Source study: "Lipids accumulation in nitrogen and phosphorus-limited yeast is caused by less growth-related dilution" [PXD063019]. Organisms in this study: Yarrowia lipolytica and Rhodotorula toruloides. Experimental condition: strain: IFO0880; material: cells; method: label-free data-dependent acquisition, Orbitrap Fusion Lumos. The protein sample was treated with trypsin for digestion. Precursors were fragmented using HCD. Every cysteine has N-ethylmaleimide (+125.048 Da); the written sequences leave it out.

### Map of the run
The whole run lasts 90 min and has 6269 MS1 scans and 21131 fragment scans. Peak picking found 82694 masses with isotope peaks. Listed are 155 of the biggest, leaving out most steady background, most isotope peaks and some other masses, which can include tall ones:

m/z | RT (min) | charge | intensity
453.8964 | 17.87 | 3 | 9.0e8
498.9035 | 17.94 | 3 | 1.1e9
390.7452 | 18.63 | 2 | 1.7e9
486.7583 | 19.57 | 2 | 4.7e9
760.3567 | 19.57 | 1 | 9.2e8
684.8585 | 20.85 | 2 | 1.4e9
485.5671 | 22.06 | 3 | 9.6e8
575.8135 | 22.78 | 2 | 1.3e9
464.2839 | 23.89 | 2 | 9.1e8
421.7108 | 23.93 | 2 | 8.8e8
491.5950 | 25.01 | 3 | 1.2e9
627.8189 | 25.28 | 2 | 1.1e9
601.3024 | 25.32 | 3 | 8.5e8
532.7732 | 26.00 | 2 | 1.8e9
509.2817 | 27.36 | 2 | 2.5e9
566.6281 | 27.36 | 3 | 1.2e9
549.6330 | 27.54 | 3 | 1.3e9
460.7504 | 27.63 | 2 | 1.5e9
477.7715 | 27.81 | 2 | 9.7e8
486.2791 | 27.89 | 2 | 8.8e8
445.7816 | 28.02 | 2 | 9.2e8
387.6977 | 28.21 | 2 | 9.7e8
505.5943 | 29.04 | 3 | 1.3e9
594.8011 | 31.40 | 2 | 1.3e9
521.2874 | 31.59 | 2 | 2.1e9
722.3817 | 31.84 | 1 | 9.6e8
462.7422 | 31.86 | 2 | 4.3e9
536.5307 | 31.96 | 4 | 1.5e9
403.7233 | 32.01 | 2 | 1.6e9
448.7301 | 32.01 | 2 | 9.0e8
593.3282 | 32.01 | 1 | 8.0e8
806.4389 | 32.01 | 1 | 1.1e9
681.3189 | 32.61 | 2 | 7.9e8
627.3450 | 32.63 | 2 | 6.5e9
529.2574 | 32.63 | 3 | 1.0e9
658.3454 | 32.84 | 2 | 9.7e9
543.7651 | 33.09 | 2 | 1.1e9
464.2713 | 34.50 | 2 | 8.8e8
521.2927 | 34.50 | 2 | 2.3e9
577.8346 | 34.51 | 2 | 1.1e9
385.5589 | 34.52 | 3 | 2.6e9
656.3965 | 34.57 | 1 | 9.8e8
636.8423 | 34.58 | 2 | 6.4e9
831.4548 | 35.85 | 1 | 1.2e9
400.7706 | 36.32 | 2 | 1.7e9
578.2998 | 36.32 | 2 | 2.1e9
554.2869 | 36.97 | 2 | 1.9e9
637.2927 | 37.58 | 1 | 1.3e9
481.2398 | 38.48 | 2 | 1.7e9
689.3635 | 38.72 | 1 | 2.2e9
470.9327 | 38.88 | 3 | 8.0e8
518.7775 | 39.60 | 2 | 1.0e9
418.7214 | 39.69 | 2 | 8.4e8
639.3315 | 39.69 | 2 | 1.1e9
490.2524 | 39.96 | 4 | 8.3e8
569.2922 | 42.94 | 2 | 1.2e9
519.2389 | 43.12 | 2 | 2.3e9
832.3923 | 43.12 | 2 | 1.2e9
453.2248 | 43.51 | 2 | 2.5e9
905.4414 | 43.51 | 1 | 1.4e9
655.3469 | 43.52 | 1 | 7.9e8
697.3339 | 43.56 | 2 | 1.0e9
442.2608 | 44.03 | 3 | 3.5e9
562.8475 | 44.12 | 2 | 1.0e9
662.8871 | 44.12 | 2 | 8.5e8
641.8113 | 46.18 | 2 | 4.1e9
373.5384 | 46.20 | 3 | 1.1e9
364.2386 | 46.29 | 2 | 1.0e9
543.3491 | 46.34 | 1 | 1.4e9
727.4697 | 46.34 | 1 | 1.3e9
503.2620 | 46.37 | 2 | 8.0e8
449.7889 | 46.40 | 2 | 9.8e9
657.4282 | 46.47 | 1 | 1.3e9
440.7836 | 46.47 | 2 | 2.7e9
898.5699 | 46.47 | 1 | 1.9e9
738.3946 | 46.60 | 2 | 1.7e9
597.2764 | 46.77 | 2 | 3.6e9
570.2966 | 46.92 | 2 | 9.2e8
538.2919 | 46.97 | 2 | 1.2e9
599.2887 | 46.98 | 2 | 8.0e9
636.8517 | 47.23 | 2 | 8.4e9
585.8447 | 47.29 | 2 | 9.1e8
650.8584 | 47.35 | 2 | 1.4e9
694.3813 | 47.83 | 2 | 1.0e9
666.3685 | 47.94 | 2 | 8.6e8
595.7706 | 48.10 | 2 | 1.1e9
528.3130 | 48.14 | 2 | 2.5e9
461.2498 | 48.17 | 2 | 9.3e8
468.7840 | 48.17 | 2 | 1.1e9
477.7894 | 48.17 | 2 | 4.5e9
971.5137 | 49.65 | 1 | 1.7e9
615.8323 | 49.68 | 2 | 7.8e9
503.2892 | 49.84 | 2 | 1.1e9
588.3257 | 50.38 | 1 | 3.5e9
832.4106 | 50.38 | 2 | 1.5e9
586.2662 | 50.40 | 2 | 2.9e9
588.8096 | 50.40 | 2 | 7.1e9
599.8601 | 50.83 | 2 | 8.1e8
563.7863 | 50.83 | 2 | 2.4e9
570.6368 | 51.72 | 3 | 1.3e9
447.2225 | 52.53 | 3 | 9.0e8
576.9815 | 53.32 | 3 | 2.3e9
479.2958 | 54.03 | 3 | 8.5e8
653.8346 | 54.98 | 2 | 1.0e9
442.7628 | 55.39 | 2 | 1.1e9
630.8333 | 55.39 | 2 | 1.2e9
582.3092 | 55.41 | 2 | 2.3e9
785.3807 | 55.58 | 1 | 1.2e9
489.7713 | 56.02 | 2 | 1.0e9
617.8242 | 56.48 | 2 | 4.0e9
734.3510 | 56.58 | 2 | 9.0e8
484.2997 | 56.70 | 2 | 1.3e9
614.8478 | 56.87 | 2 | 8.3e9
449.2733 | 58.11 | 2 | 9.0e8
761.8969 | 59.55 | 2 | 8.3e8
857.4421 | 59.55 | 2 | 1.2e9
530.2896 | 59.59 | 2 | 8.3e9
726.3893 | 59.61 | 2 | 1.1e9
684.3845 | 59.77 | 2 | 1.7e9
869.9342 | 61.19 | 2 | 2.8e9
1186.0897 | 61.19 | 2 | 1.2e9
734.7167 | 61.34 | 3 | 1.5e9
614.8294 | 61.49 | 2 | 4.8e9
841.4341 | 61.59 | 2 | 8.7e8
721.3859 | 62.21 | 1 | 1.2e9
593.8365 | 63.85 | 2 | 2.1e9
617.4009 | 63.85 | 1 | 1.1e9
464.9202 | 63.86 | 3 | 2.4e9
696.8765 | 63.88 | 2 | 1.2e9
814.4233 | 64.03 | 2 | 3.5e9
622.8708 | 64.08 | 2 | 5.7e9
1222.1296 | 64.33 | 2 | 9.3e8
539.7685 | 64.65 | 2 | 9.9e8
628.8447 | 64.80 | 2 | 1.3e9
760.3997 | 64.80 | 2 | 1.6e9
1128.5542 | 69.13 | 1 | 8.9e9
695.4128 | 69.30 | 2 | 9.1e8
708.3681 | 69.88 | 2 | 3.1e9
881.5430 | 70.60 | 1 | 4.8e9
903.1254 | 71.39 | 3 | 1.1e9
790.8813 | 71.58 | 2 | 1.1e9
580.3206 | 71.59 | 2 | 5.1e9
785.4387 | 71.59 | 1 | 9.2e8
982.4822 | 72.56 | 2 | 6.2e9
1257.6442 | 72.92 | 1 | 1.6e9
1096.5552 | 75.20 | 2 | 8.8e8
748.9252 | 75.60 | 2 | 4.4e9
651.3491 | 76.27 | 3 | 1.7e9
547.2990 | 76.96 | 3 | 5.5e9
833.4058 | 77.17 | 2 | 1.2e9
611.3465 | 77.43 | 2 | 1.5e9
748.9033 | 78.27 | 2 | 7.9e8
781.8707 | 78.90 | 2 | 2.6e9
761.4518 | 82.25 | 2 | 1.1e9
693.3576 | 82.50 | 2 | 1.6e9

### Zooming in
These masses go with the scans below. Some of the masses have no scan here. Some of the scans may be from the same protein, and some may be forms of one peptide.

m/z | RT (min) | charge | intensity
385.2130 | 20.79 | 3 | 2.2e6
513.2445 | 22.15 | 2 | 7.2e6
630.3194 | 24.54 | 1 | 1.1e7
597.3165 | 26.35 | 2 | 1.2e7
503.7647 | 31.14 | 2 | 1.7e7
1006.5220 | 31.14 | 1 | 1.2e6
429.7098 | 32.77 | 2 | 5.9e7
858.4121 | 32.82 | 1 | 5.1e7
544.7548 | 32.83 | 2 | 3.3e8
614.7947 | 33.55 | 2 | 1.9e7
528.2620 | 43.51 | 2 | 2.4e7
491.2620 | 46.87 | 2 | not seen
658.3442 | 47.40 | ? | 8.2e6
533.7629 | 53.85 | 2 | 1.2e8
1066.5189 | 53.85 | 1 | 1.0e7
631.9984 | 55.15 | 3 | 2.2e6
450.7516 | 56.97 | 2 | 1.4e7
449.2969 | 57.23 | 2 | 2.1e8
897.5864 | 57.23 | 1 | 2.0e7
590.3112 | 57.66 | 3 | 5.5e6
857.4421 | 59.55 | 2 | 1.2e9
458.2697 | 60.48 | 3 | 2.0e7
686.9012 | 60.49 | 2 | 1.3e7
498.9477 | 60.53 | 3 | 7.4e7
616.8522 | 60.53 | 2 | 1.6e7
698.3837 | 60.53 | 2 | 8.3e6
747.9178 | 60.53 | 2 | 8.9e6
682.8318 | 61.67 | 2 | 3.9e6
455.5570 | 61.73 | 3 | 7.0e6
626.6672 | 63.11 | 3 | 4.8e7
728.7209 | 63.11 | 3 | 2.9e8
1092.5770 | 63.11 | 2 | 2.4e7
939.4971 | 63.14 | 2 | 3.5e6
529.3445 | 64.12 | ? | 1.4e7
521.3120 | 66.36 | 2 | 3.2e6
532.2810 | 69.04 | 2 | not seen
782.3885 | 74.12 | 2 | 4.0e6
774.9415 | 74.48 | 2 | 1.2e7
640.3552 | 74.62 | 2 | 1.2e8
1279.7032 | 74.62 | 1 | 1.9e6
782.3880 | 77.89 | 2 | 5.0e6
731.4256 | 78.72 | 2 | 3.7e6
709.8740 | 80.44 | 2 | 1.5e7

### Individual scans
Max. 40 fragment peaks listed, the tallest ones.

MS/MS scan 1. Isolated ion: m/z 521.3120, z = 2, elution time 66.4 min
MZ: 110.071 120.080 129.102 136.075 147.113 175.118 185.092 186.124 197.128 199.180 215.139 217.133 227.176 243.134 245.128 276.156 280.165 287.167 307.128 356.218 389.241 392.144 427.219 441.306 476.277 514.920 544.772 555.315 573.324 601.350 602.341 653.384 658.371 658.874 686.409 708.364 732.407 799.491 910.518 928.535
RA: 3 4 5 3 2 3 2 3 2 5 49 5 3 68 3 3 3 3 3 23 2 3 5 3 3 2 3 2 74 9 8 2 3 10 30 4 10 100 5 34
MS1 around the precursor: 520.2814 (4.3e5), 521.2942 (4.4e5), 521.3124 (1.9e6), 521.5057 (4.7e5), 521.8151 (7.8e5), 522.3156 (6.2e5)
Leading candidate: IELLPSIQ(deam)K
Estimated probability: 99%
Protein: Ammonium-dependent carbamoyl phosphate synthetase (AAT19DRAFT_16681, A0A2T0A411)
Peak annotations: 147.113 = y1, 276.156 = y2, 389.241 = y3, 573.324 = y5, 287.167 = y5^2, 686.409 = y6, 799.491 = y7, 928.535 = y8, 243.134 = b2, 356.218 = b3, 653.384 = b6, 129.102 = y1-H2O, 555.315 = y5-H2O, 910.518 = y8-H2O, 215.139 = a2, 185.092 = internal PS, 199.180 = internal LL-CO, 227.176 = internal LL, 427.219 = internal PSIQ(deam)

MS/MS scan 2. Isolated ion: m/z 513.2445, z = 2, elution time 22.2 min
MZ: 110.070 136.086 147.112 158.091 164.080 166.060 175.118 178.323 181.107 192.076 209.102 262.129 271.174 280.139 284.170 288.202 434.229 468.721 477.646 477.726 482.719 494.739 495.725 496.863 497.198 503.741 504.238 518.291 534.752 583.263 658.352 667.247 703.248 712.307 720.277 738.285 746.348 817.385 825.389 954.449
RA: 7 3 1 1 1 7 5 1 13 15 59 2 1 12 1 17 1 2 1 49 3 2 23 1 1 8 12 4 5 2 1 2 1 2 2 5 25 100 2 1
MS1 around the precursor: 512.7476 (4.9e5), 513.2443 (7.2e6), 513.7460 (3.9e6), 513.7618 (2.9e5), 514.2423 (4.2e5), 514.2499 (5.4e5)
Leading candidate: AHACTEIR
Estimated probability: 99%
Protein: Mitochondrial inner membrane protease ATP23 (AAT19DRAFT_8990, A0A2T0AIU9)
Peak annotations: 175.118 = y1, 288.202 = y2, 518.291 = y4, 746.348 = y5, 817.385 = y6, 954.449 = y7, 477.726 = y7^2, 209.102 = b2, 280.139 = b3, 738.285 = b6, 158.091 = y1-NH3, 271.174 = y2-NH3, 468.721 = y7-H2O^2, 262.129 = b3-H2O, 720.277 = b6-H2O, 181.107 = a2, 504.238 = parent-H2O^2, 110.070 = immonium H

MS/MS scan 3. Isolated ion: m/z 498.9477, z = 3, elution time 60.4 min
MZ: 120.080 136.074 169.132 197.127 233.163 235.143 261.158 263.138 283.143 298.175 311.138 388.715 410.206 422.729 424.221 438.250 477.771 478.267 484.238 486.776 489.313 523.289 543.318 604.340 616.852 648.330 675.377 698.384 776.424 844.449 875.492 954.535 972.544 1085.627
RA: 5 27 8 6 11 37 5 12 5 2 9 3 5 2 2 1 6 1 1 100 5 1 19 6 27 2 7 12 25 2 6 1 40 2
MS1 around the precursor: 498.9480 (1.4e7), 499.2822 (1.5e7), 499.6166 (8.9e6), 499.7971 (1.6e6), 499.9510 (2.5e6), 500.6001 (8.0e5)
Leading candidate: VYFLPVTADSVRK
Estimated probability: 99%
Protein: Ammonium-dependent carbamoyl phosphate synthetase (AAT19DRAFT_16681, A0A2T0A411)
Peak annotations: 489.313 = y4, 604.340 = y5, 675.377 = y6, 776.424 = y7, 388.715 = y7^2, 875.492 = y8, 438.250 = y8^2, 972.544 = y9, 486.776 = y9^2, 1085.627 = y10, 543.318 = y10^2, 616.852 = y11^2, 698.384 = y12^2, 263.138 = b2, 410.206 = b3, 523.289 = b4, 954.535 = y9-H2O, 477.771 = y9-H2O^2, 478.267 = y9-NH3^2, 235.143 = a2, 169.132 = internal PV-CO, 197.127 = internal PV, 233.163 = internal FL-CO, 261.158 = internal FL, 283.143 = internal YF-CO, 298.175 = internal PVT, 311.138 = internal YF, 424.221 = internal YFL, 484.238 = internal PVTAD, 120.080 = immonium F, 136.074 = immonium Y

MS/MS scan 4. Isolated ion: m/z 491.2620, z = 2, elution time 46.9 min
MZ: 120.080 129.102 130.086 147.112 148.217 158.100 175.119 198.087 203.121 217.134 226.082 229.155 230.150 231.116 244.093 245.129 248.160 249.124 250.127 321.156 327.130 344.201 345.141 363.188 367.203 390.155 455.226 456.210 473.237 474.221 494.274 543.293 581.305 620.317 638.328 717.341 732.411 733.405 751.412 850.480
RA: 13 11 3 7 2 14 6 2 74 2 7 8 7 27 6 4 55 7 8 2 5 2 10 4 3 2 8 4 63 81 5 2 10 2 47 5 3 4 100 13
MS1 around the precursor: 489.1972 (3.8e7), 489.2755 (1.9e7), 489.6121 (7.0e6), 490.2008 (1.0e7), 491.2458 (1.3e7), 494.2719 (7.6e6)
Leading candidate: MVLGSGVYR
Estimated probability: 99%
Protein: Ammonium-dependent carbamoyl phosphate synthetase (AAT19DRAFT_16681, A0A2T0A411)
Peak annotations: 175.119 = y1, 494.274 = y4, 581.305 = y5, 638.328 = y6, 751.412 = y7, 850.480 = y8, 231.116 = b2, 344.201 = b3, 321.156 = y2-NH3, 620.317 = y6-H2O, 733.405 = y7-H2O, 367.203 = y7-H2O^2, 203.121 = a2

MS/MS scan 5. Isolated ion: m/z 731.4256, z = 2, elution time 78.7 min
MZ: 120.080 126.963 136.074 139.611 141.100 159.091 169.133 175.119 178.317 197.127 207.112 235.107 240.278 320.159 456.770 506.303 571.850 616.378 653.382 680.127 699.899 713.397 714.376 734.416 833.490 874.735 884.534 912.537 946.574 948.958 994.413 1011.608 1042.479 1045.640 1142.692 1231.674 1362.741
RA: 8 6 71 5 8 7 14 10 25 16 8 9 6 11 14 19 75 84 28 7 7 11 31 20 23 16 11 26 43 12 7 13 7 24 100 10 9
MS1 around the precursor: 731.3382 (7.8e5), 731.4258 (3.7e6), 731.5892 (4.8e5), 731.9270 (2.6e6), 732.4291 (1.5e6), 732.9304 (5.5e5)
Leading candidate: VGYPVLVRPSYVL
Estimated probability: 99%
Protein: Ammonium-dependent carbamoyl phosphate synthetase (AAT19DRAFT_16681, A0A2T0A411)
Peak annotations: 734.416 = y6, 833.490 = y7, 946.574 = y8, 1045.640 = y9, 1142.692 = y10, 571.850 = y10^2, 653.382 = y11^2, 320.159 = b3, 884.534 = b8, 1231.674 = b11, 169.133 = internal PV-CO, 197.127 = internal PV, 136.074 = immonium Y

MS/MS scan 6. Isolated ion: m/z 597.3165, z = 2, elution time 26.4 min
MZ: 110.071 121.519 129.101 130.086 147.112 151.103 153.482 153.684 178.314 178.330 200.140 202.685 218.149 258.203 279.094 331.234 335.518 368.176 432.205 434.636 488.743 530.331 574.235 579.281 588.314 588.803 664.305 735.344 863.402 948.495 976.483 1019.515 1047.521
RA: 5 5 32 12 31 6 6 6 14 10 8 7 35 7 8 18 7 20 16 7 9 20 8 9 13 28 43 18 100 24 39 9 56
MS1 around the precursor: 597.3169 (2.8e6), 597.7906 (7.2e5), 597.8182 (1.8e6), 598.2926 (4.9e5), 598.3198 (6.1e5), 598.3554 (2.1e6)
Leading candidate: RTGFSDAQIAK
Estimated probability: 99%
Protein: Ammonium-dependent carbamoyl phosphate synthetase (AAT19DRAFT_16681, A0A2T0A411)
Peak annotations: 147.112 = y1, 218.149 = y2, 331.234 = y3, 530.331 = y5, 664.305 = b6, 735.344 = b7, 368.176 = b7^2, 863.402 = b8, 432.205 = b8^2, 976.483 = b9, 488.743 = b9^2, 1047.521 = b10, 129.101 = y1-H2O, 130.086 = y1-NH3, 200.140 = y2-H2O, 1019.515 = y10-H2O, 948.495 = a9, 588.314 = parent-H2O^2, 588.803 = parent-NH3^2

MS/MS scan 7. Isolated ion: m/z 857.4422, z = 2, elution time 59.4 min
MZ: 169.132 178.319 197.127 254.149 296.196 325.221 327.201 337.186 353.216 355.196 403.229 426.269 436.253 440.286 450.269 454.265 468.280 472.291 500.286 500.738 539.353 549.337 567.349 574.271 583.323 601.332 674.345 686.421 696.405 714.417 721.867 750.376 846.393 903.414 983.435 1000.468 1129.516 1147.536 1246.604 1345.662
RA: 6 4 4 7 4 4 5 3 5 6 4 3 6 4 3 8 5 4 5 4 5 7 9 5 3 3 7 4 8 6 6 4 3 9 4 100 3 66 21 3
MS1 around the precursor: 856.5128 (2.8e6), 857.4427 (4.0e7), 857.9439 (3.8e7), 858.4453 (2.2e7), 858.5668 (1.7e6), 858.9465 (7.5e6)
Leading candidate: LTGPVVFPGGDAAENAAK
Estimated probability: 99%
Protein: Ammonium-dependent carbamoyl phosphate synthetase (AAT19DRAFT_16681, A0A2T0A411)
Peak annotations: 403.229 = y4, 674.345 = y7, 846.393 = y9, 903.414 = y10, 1000.468 = y11, 500.738 = y11^2, 1147.536 = y12, 574.271 = y12^2, 1246.604 = y13, 1345.662 = y14, 721.867 = y15^2, 750.376 = y16^2, 468.280 = b5, 567.349 = b6, 714.417 = b7, 983.435 = y11-NH3, 1129.516 = y12-H2O, 197.127 = b2-H2O, 254.149 = b3-H2O, 450.269 = b5-H2O, 549.337 = b6-H2O, 696.405 = b7-H2O, 440.286 = a5, 539.353 = a6, 686.421 = a7, 296.196 = internal PVV, 353.216 = internal GPVV, 355.196 = internal TGPV

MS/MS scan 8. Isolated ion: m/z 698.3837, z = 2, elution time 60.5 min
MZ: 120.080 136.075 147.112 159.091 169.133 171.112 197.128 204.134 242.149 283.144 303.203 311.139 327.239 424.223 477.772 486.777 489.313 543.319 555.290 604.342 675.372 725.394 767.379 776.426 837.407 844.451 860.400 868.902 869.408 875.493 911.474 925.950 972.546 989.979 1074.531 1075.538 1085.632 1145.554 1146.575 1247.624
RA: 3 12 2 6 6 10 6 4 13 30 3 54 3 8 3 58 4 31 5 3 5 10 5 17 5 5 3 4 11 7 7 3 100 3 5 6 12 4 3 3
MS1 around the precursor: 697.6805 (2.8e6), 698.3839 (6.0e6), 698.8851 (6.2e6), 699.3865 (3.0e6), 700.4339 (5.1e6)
Against scan 3, this peptide measures about 99.07 Da lighter. The two peak together, so the shorter may have broken off the longer in the ion source. Recurring here: scan 3's y5, y6, y7, y8, y9, y9^2, y10 and y10^2. Shifted by that mass: that scan's b3 to 311.139 (b2 here), b4 to 424.223 (b3 here).
Leading candidate: YFLPVTADSVRK
Estimated probability: 99%
Protein: Ammonium-dependent carbamoyl phosphate synthetase (AAT19DRAFT_16681, A0A2T0A411)
Peak annotations: 147.112 = y1, 489.313 = y4, 604.342 = y5, 675.372 = y6, 776.426 = y7, 875.493 = y8, 972.546 = y9, 486.777 = y9^2, 1085.632 = y10, 543.319 = y10^2, 311.139 = b2, 424.223 = b3, 477.772 = y9-H2O^2, 1075.538 = b10-H2O, 283.144 = a2, 169.133 = internal PV-CO, 197.128 = internal PV, 120.080 = immonium F, 136.075 = immonium Y

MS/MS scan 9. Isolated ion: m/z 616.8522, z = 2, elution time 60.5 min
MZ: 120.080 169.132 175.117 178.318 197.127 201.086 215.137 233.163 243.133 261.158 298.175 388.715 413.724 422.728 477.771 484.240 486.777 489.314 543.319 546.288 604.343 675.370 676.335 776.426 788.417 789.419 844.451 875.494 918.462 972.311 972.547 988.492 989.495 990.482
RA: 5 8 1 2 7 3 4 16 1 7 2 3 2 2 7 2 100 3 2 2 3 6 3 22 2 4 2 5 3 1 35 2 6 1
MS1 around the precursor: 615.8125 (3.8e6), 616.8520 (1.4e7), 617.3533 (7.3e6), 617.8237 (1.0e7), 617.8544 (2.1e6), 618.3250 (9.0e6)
Against scan 8, this peptide measures about 163.06 Da lighter. The two peak together, so the shorter may have broken off the longer in the ion source. The peaks in common include that scan's y4, y5, y7, y8, y9, y9^2 and y10^2. Shifted by that mass: that scan's b3 to 261.158 (b2 here).
Leading candidate: FLPVTADSVRK
Estimated probability: 99%
Protein: Ammonium-dependent carbamoyl phosphate synthetase (AAT19DRAFT_16681, A0A2T0A411)
Peak annotations: 489.314 = y4, 604.343 = y5, 776.426 = y7, 388.715 = y7^2, 875.494 = y8, 972.547 = y9, 486.777 = y9^2, 543.319 = y10^2, 261.158 = b2, 477.771 = y9-H2O^2, 233.163 = a2, 169.132 = internal PV-CO, 197.127 = internal PV, 298.175 = internal PVT, 484.240 = internal PVTAD, 120.080 = immonium F

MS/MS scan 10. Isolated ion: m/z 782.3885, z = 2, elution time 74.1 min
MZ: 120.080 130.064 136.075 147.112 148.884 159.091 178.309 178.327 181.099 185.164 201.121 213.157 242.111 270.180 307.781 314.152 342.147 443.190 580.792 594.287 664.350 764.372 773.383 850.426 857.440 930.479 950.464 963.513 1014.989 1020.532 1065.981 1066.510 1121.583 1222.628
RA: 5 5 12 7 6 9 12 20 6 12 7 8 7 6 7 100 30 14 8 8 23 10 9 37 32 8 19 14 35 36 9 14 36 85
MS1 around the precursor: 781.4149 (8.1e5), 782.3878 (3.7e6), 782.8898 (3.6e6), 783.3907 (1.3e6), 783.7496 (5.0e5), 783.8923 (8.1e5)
Leading candidate: CITTGLWSSELTK
Estimated probability: 99%
Protein: UDP-glucose 6-dehydrogenase (FGENESH: predicted gene_18.7, A0A061BIQ6)
Peak annotations: 147.112 = y1, 664.350 = y6, 850.426 = y7, 963.513 = y8, 1020.532 = y9, 1121.583 = y10, 1222.628 = y11, 342.147 = b2, 443.190 = b3, 314.152 = a2, 773.383 = parent-H2O^2, 159.091 = immonium W

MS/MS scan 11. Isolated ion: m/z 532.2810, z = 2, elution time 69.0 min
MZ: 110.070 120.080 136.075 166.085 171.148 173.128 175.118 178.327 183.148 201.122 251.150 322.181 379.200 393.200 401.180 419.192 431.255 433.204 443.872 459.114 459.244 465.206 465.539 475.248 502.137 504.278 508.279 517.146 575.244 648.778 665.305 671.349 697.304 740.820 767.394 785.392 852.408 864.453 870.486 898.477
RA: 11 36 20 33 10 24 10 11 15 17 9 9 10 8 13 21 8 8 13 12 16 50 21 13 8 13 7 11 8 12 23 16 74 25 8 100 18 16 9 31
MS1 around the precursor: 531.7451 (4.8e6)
Leading candidate: LHSLGYNIF
Estimated probability: 98%
Protein: Ammonium-dependent carbamoyl phosphate synthetase (AAT19DRAFT_16681, A0A2T0A411)
Peak annotations: 166.085 = y1, 251.150 = b2, 671.349 = b6, 785.392 = b7, 393.200 = b7^2, 898.477 = b8, 870.486 = a8, 110.070 = immonium H, 120.080 = immonium F, 136.075 = immonium Y

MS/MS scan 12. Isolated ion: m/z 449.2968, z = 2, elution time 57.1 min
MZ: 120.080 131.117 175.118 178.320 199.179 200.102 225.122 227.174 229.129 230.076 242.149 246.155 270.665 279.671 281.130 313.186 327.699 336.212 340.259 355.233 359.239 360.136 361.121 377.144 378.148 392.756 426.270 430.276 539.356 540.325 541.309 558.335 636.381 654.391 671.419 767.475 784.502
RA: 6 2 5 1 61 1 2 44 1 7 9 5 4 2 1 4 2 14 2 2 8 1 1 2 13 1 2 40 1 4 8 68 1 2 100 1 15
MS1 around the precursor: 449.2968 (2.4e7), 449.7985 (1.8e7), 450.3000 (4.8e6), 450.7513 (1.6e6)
Leading candidate: LLIQAIAR
Estimated probability: 99%
Protein: Ammonium-dependent carbamoyl phosphate synthetase (AAT19DRAFT_16681, A0A2T0A411)
Peak annotations: 175.118 = y1, 246.155 = y2, 359.239 = y3, 430.276 = y4, 558.335 = y5, 279.671 = y5^2, 671.419 = y6, 336.212 = y6^2, 784.502 = y7, 392.756 = y7^2, 227.174 = b2, 340.259 = b3, 539.356 = b5, 229.129 = y2-NH3, 541.309 = y5-NH3, 654.391 = y6-NH3, 327.699 = y6-NH3^2, 767.475 = y7-NH3, 199.179 = a2, 200.102 = internal QA, 242.149 = internal IQ, 313.186 = internal IQA, 355.233 = internal LIQ, 426.270 = internal LIQA

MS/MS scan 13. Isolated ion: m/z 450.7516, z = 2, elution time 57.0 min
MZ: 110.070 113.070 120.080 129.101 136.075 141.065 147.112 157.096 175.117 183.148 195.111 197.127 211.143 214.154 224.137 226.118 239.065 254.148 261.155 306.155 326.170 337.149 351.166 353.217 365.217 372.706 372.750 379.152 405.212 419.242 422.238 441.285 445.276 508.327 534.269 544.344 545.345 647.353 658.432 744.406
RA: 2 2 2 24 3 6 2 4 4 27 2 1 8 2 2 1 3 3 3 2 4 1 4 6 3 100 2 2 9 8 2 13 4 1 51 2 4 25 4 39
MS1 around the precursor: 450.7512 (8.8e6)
Leading candidate: GVPIDIMR
Estimated probability: 98%
Protein: Ammonium-dependent carbamoyl phosphate synthetase (AAT19DRAFT_16681, A0A2T0A411)
Peak annotations: 175.117 = y1, 306.155 = y2, 419.242 = y3, 534.269 = y4, 647.353 = y5, 744.406 = y6, 372.706 = y6^2, 422.238 = y7^2, 157.096 = b2, 254.148 = b3, 129.101 = a2, 183.148 = internal PI-CO, 197.127 = internal VP, 211.143 = internal PI, 326.170 = internal PID

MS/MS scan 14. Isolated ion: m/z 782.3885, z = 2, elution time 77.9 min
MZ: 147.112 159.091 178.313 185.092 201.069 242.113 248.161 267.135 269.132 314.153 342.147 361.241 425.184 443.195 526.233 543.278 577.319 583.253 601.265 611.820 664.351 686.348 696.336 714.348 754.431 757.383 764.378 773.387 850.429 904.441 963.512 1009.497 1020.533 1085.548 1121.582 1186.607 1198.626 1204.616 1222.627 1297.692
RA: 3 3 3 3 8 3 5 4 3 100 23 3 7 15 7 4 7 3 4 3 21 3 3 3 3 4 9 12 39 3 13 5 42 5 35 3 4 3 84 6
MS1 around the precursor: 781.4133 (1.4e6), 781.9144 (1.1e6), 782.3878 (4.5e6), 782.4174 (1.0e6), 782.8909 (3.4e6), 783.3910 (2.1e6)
Same precursor as scan 10, but 4 min later. The peaks in common include scan 10's b3, y1, y6, y7, y8, y9, y10 and y11.
Leading candidate: CITTGLWSSELTK
Estimated probability: 99%
Protein: UDP-glucose 6-dehydrogenase (FGENESH: predicted gene_18.7, A0A061BIQ6)
Peak annotations: 147.112 = y1, 248.161 = y2, 361.241 = y3, 577.319 = y5, 664.351 = y6, 850.429 = y7, 963.512 = y8, 1020.533 = y9, 1121.582 = y10, 1222.627 = y11, 611.820 = y11^2, 342.147 = b2, 443.195 = b3, 601.265 = b5, 714.348 = b6, 1204.616 = y11-H2O, 425.184 = b3-H2O, 526.233 = b4-H2O, 583.253 = b5-H2O, 696.336 = b6-H2O, 201.069 = a1, 314.153 = a2, 686.348 = a6, 773.387 = parent-H2O^2, 159.091 = immonium W

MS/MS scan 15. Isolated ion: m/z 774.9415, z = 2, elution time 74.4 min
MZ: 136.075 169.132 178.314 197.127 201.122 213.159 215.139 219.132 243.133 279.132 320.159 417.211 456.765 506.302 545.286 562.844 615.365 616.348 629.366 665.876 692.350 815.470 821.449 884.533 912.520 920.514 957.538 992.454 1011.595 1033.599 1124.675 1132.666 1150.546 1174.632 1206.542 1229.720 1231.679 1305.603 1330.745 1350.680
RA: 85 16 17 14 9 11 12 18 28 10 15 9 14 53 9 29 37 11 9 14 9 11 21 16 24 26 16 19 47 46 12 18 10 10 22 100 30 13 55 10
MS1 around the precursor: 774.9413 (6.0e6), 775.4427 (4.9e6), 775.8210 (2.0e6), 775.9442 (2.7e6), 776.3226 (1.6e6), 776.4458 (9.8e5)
Relative to scan 5, this peptide measures about 87.03 Da heavier. Shared peaks include scan 5's b3, b8 and b11. Moved by the same mass: that scan's y6 to 821.449 (y7 here), y7 to 920.514 (y8 here), y8 to 1033.599 (y9 here), y9 to 1132.666 (y10 here), y10 to 1229.720 (y11 here).
Leading candidate: VGYPVLVRPSYVLS
Estimated probability: 99%
Protein: Ammonium-dependent carbamoyl phosphate synthetase (AAT19DRAFT_16681, A0A2T0A411)
Peak annotations: 219.132 = y2, 821.449 = y7, 920.514 = y8, 1033.599 = y9, 1132.666 = y10, 1229.720 = y11, 615.365 = y11^2, 320.159 = b3, 417.211 = b4, 629.366 = b6, 884.533 = b8, 1231.679 = b11, 616.348 = b11^2, 1330.745 = b12, 665.876 = b12^2, 201.122 = y2-H2O, 169.132 = internal PV-CO, 197.127 = internal PV, 213.159 = internal VL, 136.075 = immonium Y

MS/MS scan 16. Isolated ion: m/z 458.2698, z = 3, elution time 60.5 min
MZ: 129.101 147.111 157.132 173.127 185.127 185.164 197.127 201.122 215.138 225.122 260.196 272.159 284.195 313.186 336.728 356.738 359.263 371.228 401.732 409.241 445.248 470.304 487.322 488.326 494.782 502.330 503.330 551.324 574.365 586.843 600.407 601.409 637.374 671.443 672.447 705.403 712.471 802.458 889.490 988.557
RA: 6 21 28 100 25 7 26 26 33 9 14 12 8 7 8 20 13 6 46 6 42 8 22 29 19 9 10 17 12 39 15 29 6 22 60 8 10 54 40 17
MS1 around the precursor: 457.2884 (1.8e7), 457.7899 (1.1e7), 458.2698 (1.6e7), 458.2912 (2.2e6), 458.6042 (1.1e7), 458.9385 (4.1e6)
Leading candidate: SLALVSPMASLRK
Estimated probability: 99%
Protein: Ammonium-dependent carbamoyl phosphate synthetase (AAT19DRAFT_16681, A0A2T0A411)
Peak annotations: 147.111 = y1, 503.330 = y4, 574.365 = y5, 705.403 = y6, 802.458 = y7, 401.732 = y7^2, 889.490 = y8, 445.248 = y8^2, 988.557 = y9, 494.782 = y9^2, 551.324 = y10^2, 586.843 = y11^2, 201.122 = b2, 272.159 = b3, 129.101 = y1-H2O, 173.127 = a2, 157.132 = internal LA-CO, 185.127 = internal LA, 284.195 = internal ALV, 371.228 = internal ALVS

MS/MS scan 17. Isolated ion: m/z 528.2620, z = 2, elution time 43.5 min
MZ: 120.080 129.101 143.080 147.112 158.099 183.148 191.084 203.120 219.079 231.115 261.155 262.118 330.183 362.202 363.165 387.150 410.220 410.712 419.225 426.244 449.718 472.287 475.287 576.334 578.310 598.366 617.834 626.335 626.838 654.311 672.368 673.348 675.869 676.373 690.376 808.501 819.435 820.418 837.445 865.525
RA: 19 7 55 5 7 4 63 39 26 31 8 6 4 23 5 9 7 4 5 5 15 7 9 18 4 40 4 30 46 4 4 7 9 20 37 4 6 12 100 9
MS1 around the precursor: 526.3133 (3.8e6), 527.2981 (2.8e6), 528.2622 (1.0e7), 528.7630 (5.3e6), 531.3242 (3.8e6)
Leading candidate: SMFNTITNK
Estimated probability: 99%
Protein: UDP-glucose 6-dehydrogenase (FGENESH: predicted gene_18.7, A0A061BIQ6)
Peak annotations: 147.112 = y1, 261.155 = y2, 362.202 = y3, 475.287 = y4, 576.334 = y5, 690.376 = y6, 837.445 = y7, 419.225 = y7^2, 219.079 = b2, 129.101 = y1-H2O, 672.368 = y6-H2O, 673.348 = y6-NH3, 819.435 = y7-H2O, 820.418 = y7-NH3, 410.220 = y7-H2O^2, 410.712 = y7-NH3^2, 191.084 = a2, 262.118 = internal FN, 363.165 = internal FNT, 120.080 = immonium F

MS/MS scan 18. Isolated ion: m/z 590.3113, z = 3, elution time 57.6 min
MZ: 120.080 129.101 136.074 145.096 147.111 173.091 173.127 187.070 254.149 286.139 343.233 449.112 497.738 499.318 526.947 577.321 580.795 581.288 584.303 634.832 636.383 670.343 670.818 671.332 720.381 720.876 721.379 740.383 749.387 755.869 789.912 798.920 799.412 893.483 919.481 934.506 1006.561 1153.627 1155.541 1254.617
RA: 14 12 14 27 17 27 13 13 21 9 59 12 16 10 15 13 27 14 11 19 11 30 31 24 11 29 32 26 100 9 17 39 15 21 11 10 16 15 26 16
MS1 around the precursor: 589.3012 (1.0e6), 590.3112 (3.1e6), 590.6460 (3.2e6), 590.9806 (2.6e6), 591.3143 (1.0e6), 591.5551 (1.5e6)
Leading candidate: ATVGTADFLQEHGVPVK
Estimated probability: 99%
Protein: Ammonium-dependent carbamoyl phosphate synthetase (AAT19DRAFT_16681, A0A2T0A411)
Peak annotations: 147.111 = y1, 343.233 = y3, 499.318 = y5, 636.383 = y6, 893.483 = y8, 1006.561 = y9, 1153.627 = y10, 577.321 = y10^2, 634.832 = y11^2, 670.343 = y12^2, 720.876 = y13^2, 749.387 = y14^2, 798.920 = y15^2, 173.091 = b2, 129.101 = y1-H2O, 740.383 = y14-H2O^2, 789.912 = y15-H2O^2, 254.149 = b3-H2O, 145.096 = a2, 584.303 = parent-H2O^3, 187.070 = internal AD, 120.080 = immonium F, 721.379 = y13^2 M+1

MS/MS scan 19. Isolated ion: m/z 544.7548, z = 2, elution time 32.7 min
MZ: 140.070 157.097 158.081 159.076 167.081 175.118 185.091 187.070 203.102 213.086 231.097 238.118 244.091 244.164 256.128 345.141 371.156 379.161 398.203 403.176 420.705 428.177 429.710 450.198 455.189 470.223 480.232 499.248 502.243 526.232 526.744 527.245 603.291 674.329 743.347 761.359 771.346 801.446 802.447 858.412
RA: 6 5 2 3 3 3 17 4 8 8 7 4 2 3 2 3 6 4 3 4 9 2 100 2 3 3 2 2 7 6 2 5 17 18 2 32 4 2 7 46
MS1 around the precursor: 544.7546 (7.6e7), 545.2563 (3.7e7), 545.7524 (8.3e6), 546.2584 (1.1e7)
Leading candidate: ETPSATVCR
Estimated probability: 99%
Protein: UDP-glucose 6-dehydrogenase (FGENESH: predicted gene_18.7, A0A061BIQ6)
Peak annotations: 175.118 = y1, 403.176 = y2, 502.243 = y3, 603.291 = y4, 674.329 = y5, 761.359 = y6, 858.412 = y7, 429.710 = y7^2, 480.232 = y8^2, 231.097 = b2, 743.347 = y6-H2O, 420.705 = y7-H2O^2, 213.086 = b2-H2O, 203.102 = a2, 157.097 = internal PS-CO, 159.076 = internal SA, 167.081 = internal PS-H2O, 185.091 = internal PS, 238.118 = internal PSA-H2O, 256.128 = internal PSA

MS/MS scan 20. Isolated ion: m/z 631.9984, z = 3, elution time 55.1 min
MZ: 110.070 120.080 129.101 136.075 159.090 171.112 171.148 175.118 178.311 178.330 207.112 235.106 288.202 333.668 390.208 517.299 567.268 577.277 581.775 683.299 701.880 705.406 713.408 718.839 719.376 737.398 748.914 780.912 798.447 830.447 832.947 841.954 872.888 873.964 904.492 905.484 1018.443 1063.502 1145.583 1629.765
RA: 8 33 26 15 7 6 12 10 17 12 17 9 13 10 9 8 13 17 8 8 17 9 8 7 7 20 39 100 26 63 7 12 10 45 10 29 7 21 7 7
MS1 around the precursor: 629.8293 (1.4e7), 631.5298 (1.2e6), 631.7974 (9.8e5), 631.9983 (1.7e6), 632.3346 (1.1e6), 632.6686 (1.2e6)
Leading candidate: FSVSATRPSLASIGM(ox)PTR
Estimated probability: 90%
Protein: Ammonium-dependent carbamoyl phosphate synthetase (AAT19DRAFT_16681, A0A2T0A411)
Peak annotations: 175.118 = y1, 577.277 = y5, 1145.583 = y11, 701.880 = y13^2, 737.398 = y14^2, 780.912 = y15^2, 830.447 = y16^2, 873.964 = y17^2, 235.106 = b2, 748.914 = y15-CH4SO^2, 798.447 = y16-CH4SO^2, 207.112 = a2, 171.112 = internal IG, 120.080 = immonium F

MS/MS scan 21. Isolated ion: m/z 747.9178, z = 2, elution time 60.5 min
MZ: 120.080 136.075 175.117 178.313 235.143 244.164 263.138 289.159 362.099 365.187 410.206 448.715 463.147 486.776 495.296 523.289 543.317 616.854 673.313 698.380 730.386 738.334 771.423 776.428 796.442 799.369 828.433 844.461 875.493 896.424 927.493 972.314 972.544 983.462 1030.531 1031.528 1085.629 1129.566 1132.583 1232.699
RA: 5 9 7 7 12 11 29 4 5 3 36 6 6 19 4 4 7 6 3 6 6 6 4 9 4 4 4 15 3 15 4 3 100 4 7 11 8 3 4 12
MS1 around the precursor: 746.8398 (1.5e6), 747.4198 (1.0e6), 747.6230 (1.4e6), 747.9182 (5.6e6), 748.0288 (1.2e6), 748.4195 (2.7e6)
Same neutral mass as scan 3, at another charge and at about the same time. Shared peaks include scan 3's y7, y8, y9, y9^2, y10, y10^2, y11^2 and y12^2.
Leading candidate: VYFLPVTADSVRK
Estimated probability: 99%
Protein: Ammonium-dependent carbamoyl phosphate synthetase (AAT19DRAFT_16681, A0A2T0A411)
Peak annotations: 776.428 = y7, 875.493 = y8, 972.544 = y9, 486.776 = y9^2, 1085.629 = y10, 543.317 = y10^2, 1232.699 = y11, 616.854 = y11^2, 698.380 = y12^2, 263.138 = b2, 410.206 = b3, 523.289 = b4, 235.143 = a2, 495.296 = a4, 120.080 = immonium F, 136.075 = immonium Y
Further peaks fit a co-eluting peptide: RTWIVDGVSDQSPGYEFQR (3+), giving 175.117 = y1, 799.369 = y6, 828.433 = b7, 896.424 = y7, 983.462 = y8, 1129.566 = b10

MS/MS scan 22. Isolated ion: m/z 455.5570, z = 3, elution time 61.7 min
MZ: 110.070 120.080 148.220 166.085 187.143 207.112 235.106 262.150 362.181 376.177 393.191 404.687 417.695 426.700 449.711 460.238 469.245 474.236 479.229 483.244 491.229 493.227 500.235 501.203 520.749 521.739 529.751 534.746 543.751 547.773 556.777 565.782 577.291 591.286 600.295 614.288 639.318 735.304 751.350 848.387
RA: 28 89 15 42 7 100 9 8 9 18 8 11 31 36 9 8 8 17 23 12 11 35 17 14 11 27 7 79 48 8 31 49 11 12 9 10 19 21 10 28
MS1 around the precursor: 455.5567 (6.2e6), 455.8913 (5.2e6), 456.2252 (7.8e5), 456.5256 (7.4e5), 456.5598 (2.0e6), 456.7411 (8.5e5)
Leading candidate: SFNRDDLHTLF
Estimated probability: 99%
Protein: Ammonium-dependent carbamoyl phosphate synthetase (AAT19DRAFT_16681, A0A2T0A411)
Peak annotations: 166.085 = y1, 565.782 = y9^2, 639.318 = y10^2, 235.106 = b2, 735.304 = b6, 848.387 = b7, 493.227 = b8^2, 543.751 = b9^2, 600.295 = b10^2, 556.777 = y9-H2O^2, 534.746 = b9-H2O^2, 591.286 = b10-H2O^2, 207.112 = a2, 501.203 = internal NRDD, 110.070 = immonium H, 120.080 = immonium F

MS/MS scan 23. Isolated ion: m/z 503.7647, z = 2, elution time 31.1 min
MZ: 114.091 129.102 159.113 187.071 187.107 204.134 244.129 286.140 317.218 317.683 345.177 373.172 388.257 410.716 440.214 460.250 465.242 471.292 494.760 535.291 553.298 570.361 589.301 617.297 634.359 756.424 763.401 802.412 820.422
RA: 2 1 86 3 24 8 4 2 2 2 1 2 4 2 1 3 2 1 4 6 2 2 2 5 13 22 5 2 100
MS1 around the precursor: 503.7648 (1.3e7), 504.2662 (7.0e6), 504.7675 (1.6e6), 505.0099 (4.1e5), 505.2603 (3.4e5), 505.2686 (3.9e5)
Leading candidate: SVGEVM(ox)AIGK
Estimated probability: 99%
Protein: Ammonium-dependent carbamoyl phosphate synthetase (AAT19DRAFT_16681, A0A2T0A411)
Peak annotations: 204.134 = y2, 317.218 = y3, 388.257 = y4, 535.291 = y5, 634.359 = y6, 317.683 = y6^2, 763.401 = y7, 820.422 = y8, 410.716 = y8^2, 460.250 = y9^2, 187.107 = b2, 244.129 = b3, 373.172 = b4, 129.102 = y1-H2O, 471.292 = y5-CH4SO, 570.361 = y6-CH4SO, 756.424 = y8-CH4SO, 802.412 = y8-H2O, 159.113 = a2, 345.177 = a4, 494.760 = parent-H2O^2, 187.071 = internal GE, 286.140 = internal VGE

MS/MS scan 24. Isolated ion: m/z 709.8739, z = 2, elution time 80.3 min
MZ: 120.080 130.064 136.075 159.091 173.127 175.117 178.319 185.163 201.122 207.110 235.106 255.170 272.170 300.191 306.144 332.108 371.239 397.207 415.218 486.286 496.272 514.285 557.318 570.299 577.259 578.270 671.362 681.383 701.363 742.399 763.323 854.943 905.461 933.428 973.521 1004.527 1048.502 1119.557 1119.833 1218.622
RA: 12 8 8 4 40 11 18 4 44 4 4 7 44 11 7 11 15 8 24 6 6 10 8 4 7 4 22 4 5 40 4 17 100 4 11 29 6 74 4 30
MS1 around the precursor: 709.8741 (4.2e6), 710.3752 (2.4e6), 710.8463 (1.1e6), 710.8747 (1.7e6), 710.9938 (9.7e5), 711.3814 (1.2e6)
Leading candidate: SLVDVYANWVPR
Estimated probability: 99%
Protein: UDP-glucose 6-dehydrogenase (FGENESH: predicted gene_18.7, A0A061BIQ6)
Peak annotations: 175.117 = y1, 272.170 = y2, 371.239 = y3, 557.318 = y4, 671.362 = y5, 742.399 = y6, 905.461 = y7, 1004.527 = y8, 1119.557 = y9, 1218.622 = y10, 201.122 = b2, 300.191 = b3, 415.218 = b4, 514.285 = b5, 1048.502 = b9, 397.207 = b4-H2O, 496.272 = b5-H2O, 173.127 = a2, 701.363 = parent-NH3^2, 207.110 = internal YA-CO, 235.106 = internal YA, 136.075 = immonium Y, 159.091 = immonium W

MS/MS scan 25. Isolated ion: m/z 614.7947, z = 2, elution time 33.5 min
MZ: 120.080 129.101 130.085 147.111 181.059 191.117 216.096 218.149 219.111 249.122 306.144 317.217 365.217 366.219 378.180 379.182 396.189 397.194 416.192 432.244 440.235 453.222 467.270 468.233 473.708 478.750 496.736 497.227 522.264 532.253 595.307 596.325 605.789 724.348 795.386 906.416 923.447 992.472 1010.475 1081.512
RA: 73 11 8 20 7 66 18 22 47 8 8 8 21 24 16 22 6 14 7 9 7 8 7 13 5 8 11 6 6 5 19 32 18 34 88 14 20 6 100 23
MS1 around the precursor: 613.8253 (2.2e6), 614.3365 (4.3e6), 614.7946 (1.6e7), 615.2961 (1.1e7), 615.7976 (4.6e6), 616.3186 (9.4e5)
Leading candidate: FASQAEYDAVK
Estimated probability: 99%
Protein: Ammonium-dependent carbamoyl phosphate synthetase (AAT19DRAFT_16681, A0A2T0A411)
Peak annotations: 147.111 = y1, 317.217 = y3, 432.244 = y4, 595.307 = y5, 724.348 = y6, 795.386 = y7, 923.447 = y8, 1010.475 = y9, 1081.512 = y10, 219.111 = b2, 306.144 = b3, 129.101 = y1-H2O, 130.085 = y1-NH3, 906.416 = y8-NH3, 453.222 = y8-H2O^2, 992.472 = y9-H2O, 496.736 = y9-H2O^2, 497.227 = y9-NH3^2, 532.253 = y10-H2O^2, 416.192 = b4-H2O, 191.117 = a2, 605.789 = parent-H2O^2, 216.096 = internal SQ, 120.080 = immonium F

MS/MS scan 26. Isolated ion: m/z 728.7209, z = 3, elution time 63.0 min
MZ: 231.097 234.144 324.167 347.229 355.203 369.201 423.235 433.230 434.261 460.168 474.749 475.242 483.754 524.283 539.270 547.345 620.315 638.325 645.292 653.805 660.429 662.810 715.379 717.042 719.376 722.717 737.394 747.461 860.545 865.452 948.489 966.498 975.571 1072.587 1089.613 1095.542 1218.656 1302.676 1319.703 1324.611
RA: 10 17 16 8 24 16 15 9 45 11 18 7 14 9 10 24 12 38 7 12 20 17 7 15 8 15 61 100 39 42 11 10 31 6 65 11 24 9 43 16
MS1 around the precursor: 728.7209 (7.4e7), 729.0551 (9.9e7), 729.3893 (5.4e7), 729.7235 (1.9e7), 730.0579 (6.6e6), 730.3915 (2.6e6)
Leading candidate: SVHVTNVQTENDISLISLSK
Estimated probability: 99%
Protein: Ammonium-dependent carbamoyl phosphate synthetase (AAT19DRAFT_16681, A0A2T0A411)
Peak annotations: 234.144 = y2, 347.229 = y3, 434.261 = y4, 547.345 = y5, 660.429 = y6, 747.461 = y7, 860.545 = y8, 975.571 = y9, 1089.613 = y10, 1218.656 = y11, 1319.703 = y12, 324.167 = b3, 423.235 = b4, 524.283 = b5, 638.325 = b6, 737.394 = b7, 369.201 = b7^2, 865.452 = b8, 433.230 = b8^2, 966.498 = b9, 483.754 = b9^2, 1095.542 = b10, 1324.611 = b12, 662.810 = b12^2, 1072.587 = y10-NH3, 1302.676 = y12-NH3, 715.379 = y13-H2O^2, 620.315 = b6-H2O, 948.489 = b9-H2O, 474.749 = b9-H2O^2, 475.242 = b9-NH3^2, 539.270 = b10-H2O^2, 653.805 = b12-H2O^2, 722.717 = parent-H2O^3, 231.097 = internal TE, 460.168 = internal TEND

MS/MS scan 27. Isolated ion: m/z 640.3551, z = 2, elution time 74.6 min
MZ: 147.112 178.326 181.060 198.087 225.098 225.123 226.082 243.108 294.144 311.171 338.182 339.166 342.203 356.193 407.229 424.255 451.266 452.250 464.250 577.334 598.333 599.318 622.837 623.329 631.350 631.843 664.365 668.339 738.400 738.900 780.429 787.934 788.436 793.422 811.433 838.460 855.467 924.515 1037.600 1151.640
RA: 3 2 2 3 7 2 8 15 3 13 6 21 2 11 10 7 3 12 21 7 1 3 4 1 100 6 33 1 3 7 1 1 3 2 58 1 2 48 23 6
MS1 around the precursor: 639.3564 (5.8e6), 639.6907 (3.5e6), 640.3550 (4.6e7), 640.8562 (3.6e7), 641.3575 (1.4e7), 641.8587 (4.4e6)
Leading candidate: QNILFSIGPYK
Estimated probability: 99%
Protein: Ammonium-dependent carbamoyl phosphate synthetase (AAT19DRAFT_16681, A0A2T0A411)
Peak annotations: 147.112 = y1, 407.229 = y3, 464.250 = y4, 577.334 = y5, 664.365 = y6, 811.433 = y7, 924.515 = y8, 1037.600 = y9, 1151.640 = y10, 243.108 = b2, 356.193 = b3, 793.422 = y7-H2O, 225.098 = b2-H2O, 226.082 = b2-NH3, 338.182 = b3-H2O, 339.166 = b3-NH3, 451.266 = b4-H2O, 452.250 = b4-NH3, 598.333 = b5-H2O, 599.318 = b5-NH3, 855.467 = b8-H2O, 631.350 = parent-H2O^2, 631.843 = parent-NH3^2

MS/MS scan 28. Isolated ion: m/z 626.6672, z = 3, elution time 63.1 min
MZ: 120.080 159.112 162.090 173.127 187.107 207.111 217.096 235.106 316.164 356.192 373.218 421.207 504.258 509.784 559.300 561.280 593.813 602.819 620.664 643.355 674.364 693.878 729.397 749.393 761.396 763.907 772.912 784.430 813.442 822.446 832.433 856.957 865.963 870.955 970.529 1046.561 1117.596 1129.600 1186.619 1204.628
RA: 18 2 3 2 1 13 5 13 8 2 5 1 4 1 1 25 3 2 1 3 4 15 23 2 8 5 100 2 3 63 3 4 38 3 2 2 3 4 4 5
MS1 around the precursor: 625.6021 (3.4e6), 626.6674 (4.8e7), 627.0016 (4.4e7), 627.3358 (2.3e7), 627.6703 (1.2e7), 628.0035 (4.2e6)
Compared with scan 20, the neutral mass is about 15.99 Da lighter. The peaks in common include scan 20's b2. Shifted by that mass, divided by the ion's charge: scan 20's y5 to 561.280, y11 to 1129.600, y13^2 to 693.878, y14^2 to 729.397, y15^2 to 772.912.
Leading candidate: FSVSATRPSLASIGMPTR
Estimated probability: 99%
Protein: Ammonium-dependent carbamoyl phosphate synthetase (AAT19DRAFT_16681, A0A2T0A411)
Peak annotations: 373.218 = y3, 504.258 = y4, 561.280 = y5, 674.364 = y6, 761.396 = y7, 832.433 = y8, 1129.600 = y11, 643.355 = y12^2, 693.878 = y13^2, 729.397 = y14^2, 772.912 = y15^2, 822.446 = y16^2, 865.963 = y17^2, 235.106 = b2, 421.207 = b4, 749.393 = b7, 1046.561 = b10, 1117.596 = b11, 559.300 = b11^2, 1204.628 = b12, 602.819 = b12^2, 356.192 = y3-NH3, 763.907 = y15-H2O^2, 813.442 = y16-H2O^2, 856.957 = y17-H2O^2, 217.096 = b2-H2O, 316.164 = b3-H2O, 1186.619 = b12-H2O, 593.813 = b12-H2O^2, 207.111 = a2, 620.664 = parent-H2O^3, 159.112 = internal SV-CO, 187.107 = internal SV, 120.080 = immonium F

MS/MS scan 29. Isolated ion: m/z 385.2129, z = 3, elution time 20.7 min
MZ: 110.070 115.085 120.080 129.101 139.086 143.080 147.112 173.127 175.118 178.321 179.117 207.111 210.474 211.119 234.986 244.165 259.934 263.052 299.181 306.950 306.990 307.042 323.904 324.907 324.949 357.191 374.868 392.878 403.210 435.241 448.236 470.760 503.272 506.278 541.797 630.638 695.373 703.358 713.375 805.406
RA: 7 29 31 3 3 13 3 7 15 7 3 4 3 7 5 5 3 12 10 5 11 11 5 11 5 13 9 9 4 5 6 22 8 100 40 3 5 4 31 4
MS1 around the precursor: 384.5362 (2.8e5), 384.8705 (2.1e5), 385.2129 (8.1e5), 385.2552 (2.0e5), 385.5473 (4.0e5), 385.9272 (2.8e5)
Leading candidate: AAAARPPAMAAR
Estimated probability: 99%
Protein: Uncharacterized protein (AAT19DRAFT_11580, A0A2S9ZVZ6)
Peak annotations: 175.118 = y1, 448.236 = y4, 713.375 = y7, 357.191 = y7^2, 435.241 = y8^2, 470.760 = y9^2, 506.278 = y10^2, 541.797 = y11^2, 143.080 = b2, 299.181 = y3-H2O, 115.085 = a2

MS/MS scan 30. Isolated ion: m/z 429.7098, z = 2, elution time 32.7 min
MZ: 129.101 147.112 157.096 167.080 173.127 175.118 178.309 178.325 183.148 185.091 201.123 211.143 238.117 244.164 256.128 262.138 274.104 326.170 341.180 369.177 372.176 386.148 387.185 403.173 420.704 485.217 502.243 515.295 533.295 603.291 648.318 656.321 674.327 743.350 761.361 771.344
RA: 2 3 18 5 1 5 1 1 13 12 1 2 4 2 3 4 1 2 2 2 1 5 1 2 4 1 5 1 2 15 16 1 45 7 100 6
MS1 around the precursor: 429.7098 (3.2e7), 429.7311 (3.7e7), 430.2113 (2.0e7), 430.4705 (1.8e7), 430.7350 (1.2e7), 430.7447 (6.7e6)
Against scan 19, this peptide measures about 230.09 Da lighter. Shared peaks include that scan's y1, y2, y3, y4, y5 and y6.
Leading candidate: PSATVCR
Estimated probability: 99%
Protein: UDP-glucose 6-dehydrogenase (FGENESH: predicted gene_18.7, A0A061BIQ6)
Peak annotations: 175.118 = y1, 403.173 = y2, 502.243 = y3, 603.291 = y4, 674.327 = y5, 761.361 = y6, 185.091 = b2, 256.128 = b3, 386.148 = y2-NH3, 485.217 = y3-NH3, 656.321 = y5-H2O, 743.350 = y6-H2O, 372.176 = y6-H2O^2, 167.080 = b2-H2O, 238.117 = b3-H2O, 157.096 = a2, 420.704 = parent-H2O^2, 173.127 = internal TV-CO, 201.123 = internal TV

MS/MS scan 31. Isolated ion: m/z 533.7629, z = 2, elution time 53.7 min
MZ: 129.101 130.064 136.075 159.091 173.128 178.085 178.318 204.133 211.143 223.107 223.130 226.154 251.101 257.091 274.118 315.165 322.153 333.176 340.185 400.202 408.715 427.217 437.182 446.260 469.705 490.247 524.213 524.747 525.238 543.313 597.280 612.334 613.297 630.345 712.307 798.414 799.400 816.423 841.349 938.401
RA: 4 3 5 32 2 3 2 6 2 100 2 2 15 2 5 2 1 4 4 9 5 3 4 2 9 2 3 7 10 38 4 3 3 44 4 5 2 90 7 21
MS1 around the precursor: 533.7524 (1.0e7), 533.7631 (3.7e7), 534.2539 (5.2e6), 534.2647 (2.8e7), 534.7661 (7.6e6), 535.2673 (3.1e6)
Leading candidate: SYWSPLEGK
Estimated probability: 99%
Protein: Ammonium-dependent carbamoyl phosphate synthetase (AAT19DRAFT_16681, A0A2T0A411)
Peak annotations: 204.133 = y2, 333.176 = y3, 446.260 = y4, 543.313 = y5, 630.345 = y6, 816.423 = y7, 408.715 = y7^2, 490.247 = y8^2, 251.101 = b2, 437.182 = b3, 524.213 = b4, 129.101 = y1-H2O, 315.165 = y3-H2O, 612.334 = y6-H2O, 798.414 = y7-H2O, 799.400 = y7-NH3, 400.202 = y7-NH3^2, 223.107 = a2, 211.143 = internal PL, 274.118 = internal WS, 340.185 = internal PLE, 427.217 = internal SPLE, 136.075 = immonium Y, 159.091 = immonium W

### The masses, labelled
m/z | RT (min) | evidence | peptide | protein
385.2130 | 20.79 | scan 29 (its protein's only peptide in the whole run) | AAAARPPAMAAR | Uncharacterized protein (A0A2S9ZVZ6) (rests on one peptide)
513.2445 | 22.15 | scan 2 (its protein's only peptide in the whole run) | AHACTEIR | Mitochondrial inner membrane protease ATP23 (A0A2T0AIU9) (rests on one peptide)
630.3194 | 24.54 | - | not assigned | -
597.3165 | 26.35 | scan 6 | RTGFSDAQIAK | Ammonium-dependent carbamoyl phosphate synthetase (A0A2T0A411)
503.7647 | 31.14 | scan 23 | SVGEVM(ox)AIGK | Ammonium-dependent carbamoyl phosphate synthetase (A0A2T0A411)
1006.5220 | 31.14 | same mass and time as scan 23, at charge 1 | SVGEVM(ox)AIGK | Ammonium-dependent carbamoyl phosphate synthetase (A0A2T0A411)
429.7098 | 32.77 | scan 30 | PSATVCR | UDP-glucose 6-dehydrogenase (A0A061BIQ6)
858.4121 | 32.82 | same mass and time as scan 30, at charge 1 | PSATVCR | UDP-glucose 6-dehydrogenase (A0A061BIQ6)
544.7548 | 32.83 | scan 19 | ETPSATVCR | UDP-glucose 6-dehydrogenase (A0A061BIQ6)
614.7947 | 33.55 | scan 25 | FASQAEYDAVK | Ammonium-dependent carbamoyl phosphate synthetase (A0A2T0A411)
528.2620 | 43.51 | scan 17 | SMFNTITNK | UDP-glucose 6-dehydrogenase (A0A061BIQ6)
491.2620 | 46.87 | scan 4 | MVLGSGVYR | Ammonium-dependent carbamoyl phosphate synthetase (A0A2T0A411)
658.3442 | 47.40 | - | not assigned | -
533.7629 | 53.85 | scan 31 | SYWSPLEGK | Ammonium-dependent carbamoyl phosphate synthetase (A0A2T0A411)
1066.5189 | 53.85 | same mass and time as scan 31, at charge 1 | SYWSPLEGK | Ammonium-dependent carbamoyl phosphate synthetase (A0A2T0A411)
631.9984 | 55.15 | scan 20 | FSVSATRPSLASIGM(ox)PTR | Ammonium-dependent carbamoyl phosphate synthetase (A0A2T0A411)
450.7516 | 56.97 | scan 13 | GVPIDIMR | Ammonium-dependent carbamoyl phosphate synthetase (A0A2T0A411)
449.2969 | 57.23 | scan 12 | LLIQAIAR | Ammonium-dependent carbamoyl phosphate synthetase (A0A2T0A411)
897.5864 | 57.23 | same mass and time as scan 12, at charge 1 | LLIQAIAR | Ammonium-dependent carbamoyl phosphate synthetase (A0A2T0A411)
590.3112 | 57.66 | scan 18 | ATVGTADFLQEHGVPVK | Ammonium-dependent carbamoyl phosphate synthetase (A0A2T0A411)
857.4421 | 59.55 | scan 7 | LTGPVVFPGGDAAENAAK | Ammonium-dependent carbamoyl phosphate synthetase (A0A2T0A411)
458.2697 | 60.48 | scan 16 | SLALVSPMASLRK | Ammonium-dependent carbamoyl phosphate synthetase (A0A2T0A411)
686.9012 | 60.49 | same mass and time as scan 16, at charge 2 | SLALVSPMASLRK | Ammonium-dependent carbamoyl phosphate synthetase (A0A2T0A411)
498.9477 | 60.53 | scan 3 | VYFLPVTADSVRK | Ammonium-dependent carbamoyl phosphate synthetase (A0A2T0A411)
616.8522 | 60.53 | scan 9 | FLPVTADSVRK | Ammonium-dependent carbamoyl phosphate synthetase (A0A2T0A411)
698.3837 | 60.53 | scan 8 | YFLPVTADSVRK | Ammonium-dependent carbamoyl phosphate synthetase (A0A2T0A411)
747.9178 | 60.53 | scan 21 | VYFLPVTADSVRK | Ammonium-dependent carbamoyl phosphate synthetase (A0A2T0A411)
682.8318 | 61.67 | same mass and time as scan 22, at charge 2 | SFNRDDLHTLF | Ammonium-dependent carbamoyl phosphate synthetase (A0A2T0A411)
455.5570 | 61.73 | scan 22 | SFNRDDLHTLF | Ammonium-dependent carbamoyl phosphate synthetase (A0A2T0A411)
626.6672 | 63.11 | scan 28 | FSVSATRPSLASIGMPTR | Ammonium-dependent carbamoyl phosphate synthetase (A0A2T0A411)
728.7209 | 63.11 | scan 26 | SVHVTNVQTENDISLISLSK | Ammonium-dependent carbamoyl phosphate synthetase (A0A2T0A411)
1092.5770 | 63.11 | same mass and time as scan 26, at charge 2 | SVHVTNVQTENDISLISLSK | Ammonium-dependent carbamoyl phosphate synthetase (A0A2T0A411)
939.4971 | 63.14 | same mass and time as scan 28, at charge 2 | FSVSATRPSLASIGMPTR | Ammonium-dependent carbamoyl phosphate synthetase (A0A2T0A411)
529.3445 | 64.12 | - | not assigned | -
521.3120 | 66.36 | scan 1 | IELLPSIQ(deam)K | Ammonium-dependent carbamoyl phosphate synthetase (A0A2T0A411)
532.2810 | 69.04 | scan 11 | LHSLGYNIF | Ammonium-dependent carbamoyl phosphate synthetase (A0A2T0A411)
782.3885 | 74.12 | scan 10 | CITTGLWSSELTK | UDP-glucose 6-dehydrogenase (A0A061BIQ6)
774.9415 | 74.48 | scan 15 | VGYPVLVRPSYVLS | Ammonium-dependent carbamoyl phosphate synthetase (A0A2T0A411)
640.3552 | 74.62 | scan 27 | QNILFSIGPYK | Ammonium-dependent carbamoyl phosphate synthetase (A0A2T0A411)
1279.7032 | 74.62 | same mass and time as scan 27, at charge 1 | QNILFSIGPYK | Ammonium-dependent carbamoyl phosphate synthetase (A0A2T0A411)
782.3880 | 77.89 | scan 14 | CITTGLWSSELTK | UDP-glucose 6-dehydrogenase (A0A061BIQ6)
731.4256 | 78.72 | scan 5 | VGYPVLVRPSYVL | Ammonium-dependent carbamoyl phosphate synthetase (A0A2T0A411)
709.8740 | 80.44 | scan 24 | SLVDVYANWVPR | UDP-glucose 6-dehydrogenase (A0A061BIQ6)

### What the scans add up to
- Scans 1, 3, 4, 5, 6, 7, 8, 9, 11, 12, 13, 15, 16, 18, 20, 21, 22, 23, 25, 26, 27, 28 and 31: 21 peptides of Ammonium-dependent carbamoyl phosphate synthetase (AAT19DRAFT_16681, A0A2T0A411). These scans cover residues 402-419, 495-507, 805-814, 914-924, 982-990, 1127-1140, 1360-1370, 1373-1407, 1481-1488, 1652-1671, 1799-1807, 1856-1873, 1926-1938, 1957-1967, 1980-1987 and 2178-2188 of its 2253 residues.
- Scans 10, 14, 17, 19, 24 and 30: 5 peptides of UDP-glucose 6-dehydrogenase (FGENESH: predicted gene_18.7, A0A061BIQ6). These scans cover residues 200-211, 214-226, 327-335 and 353-361 of its 473 residues.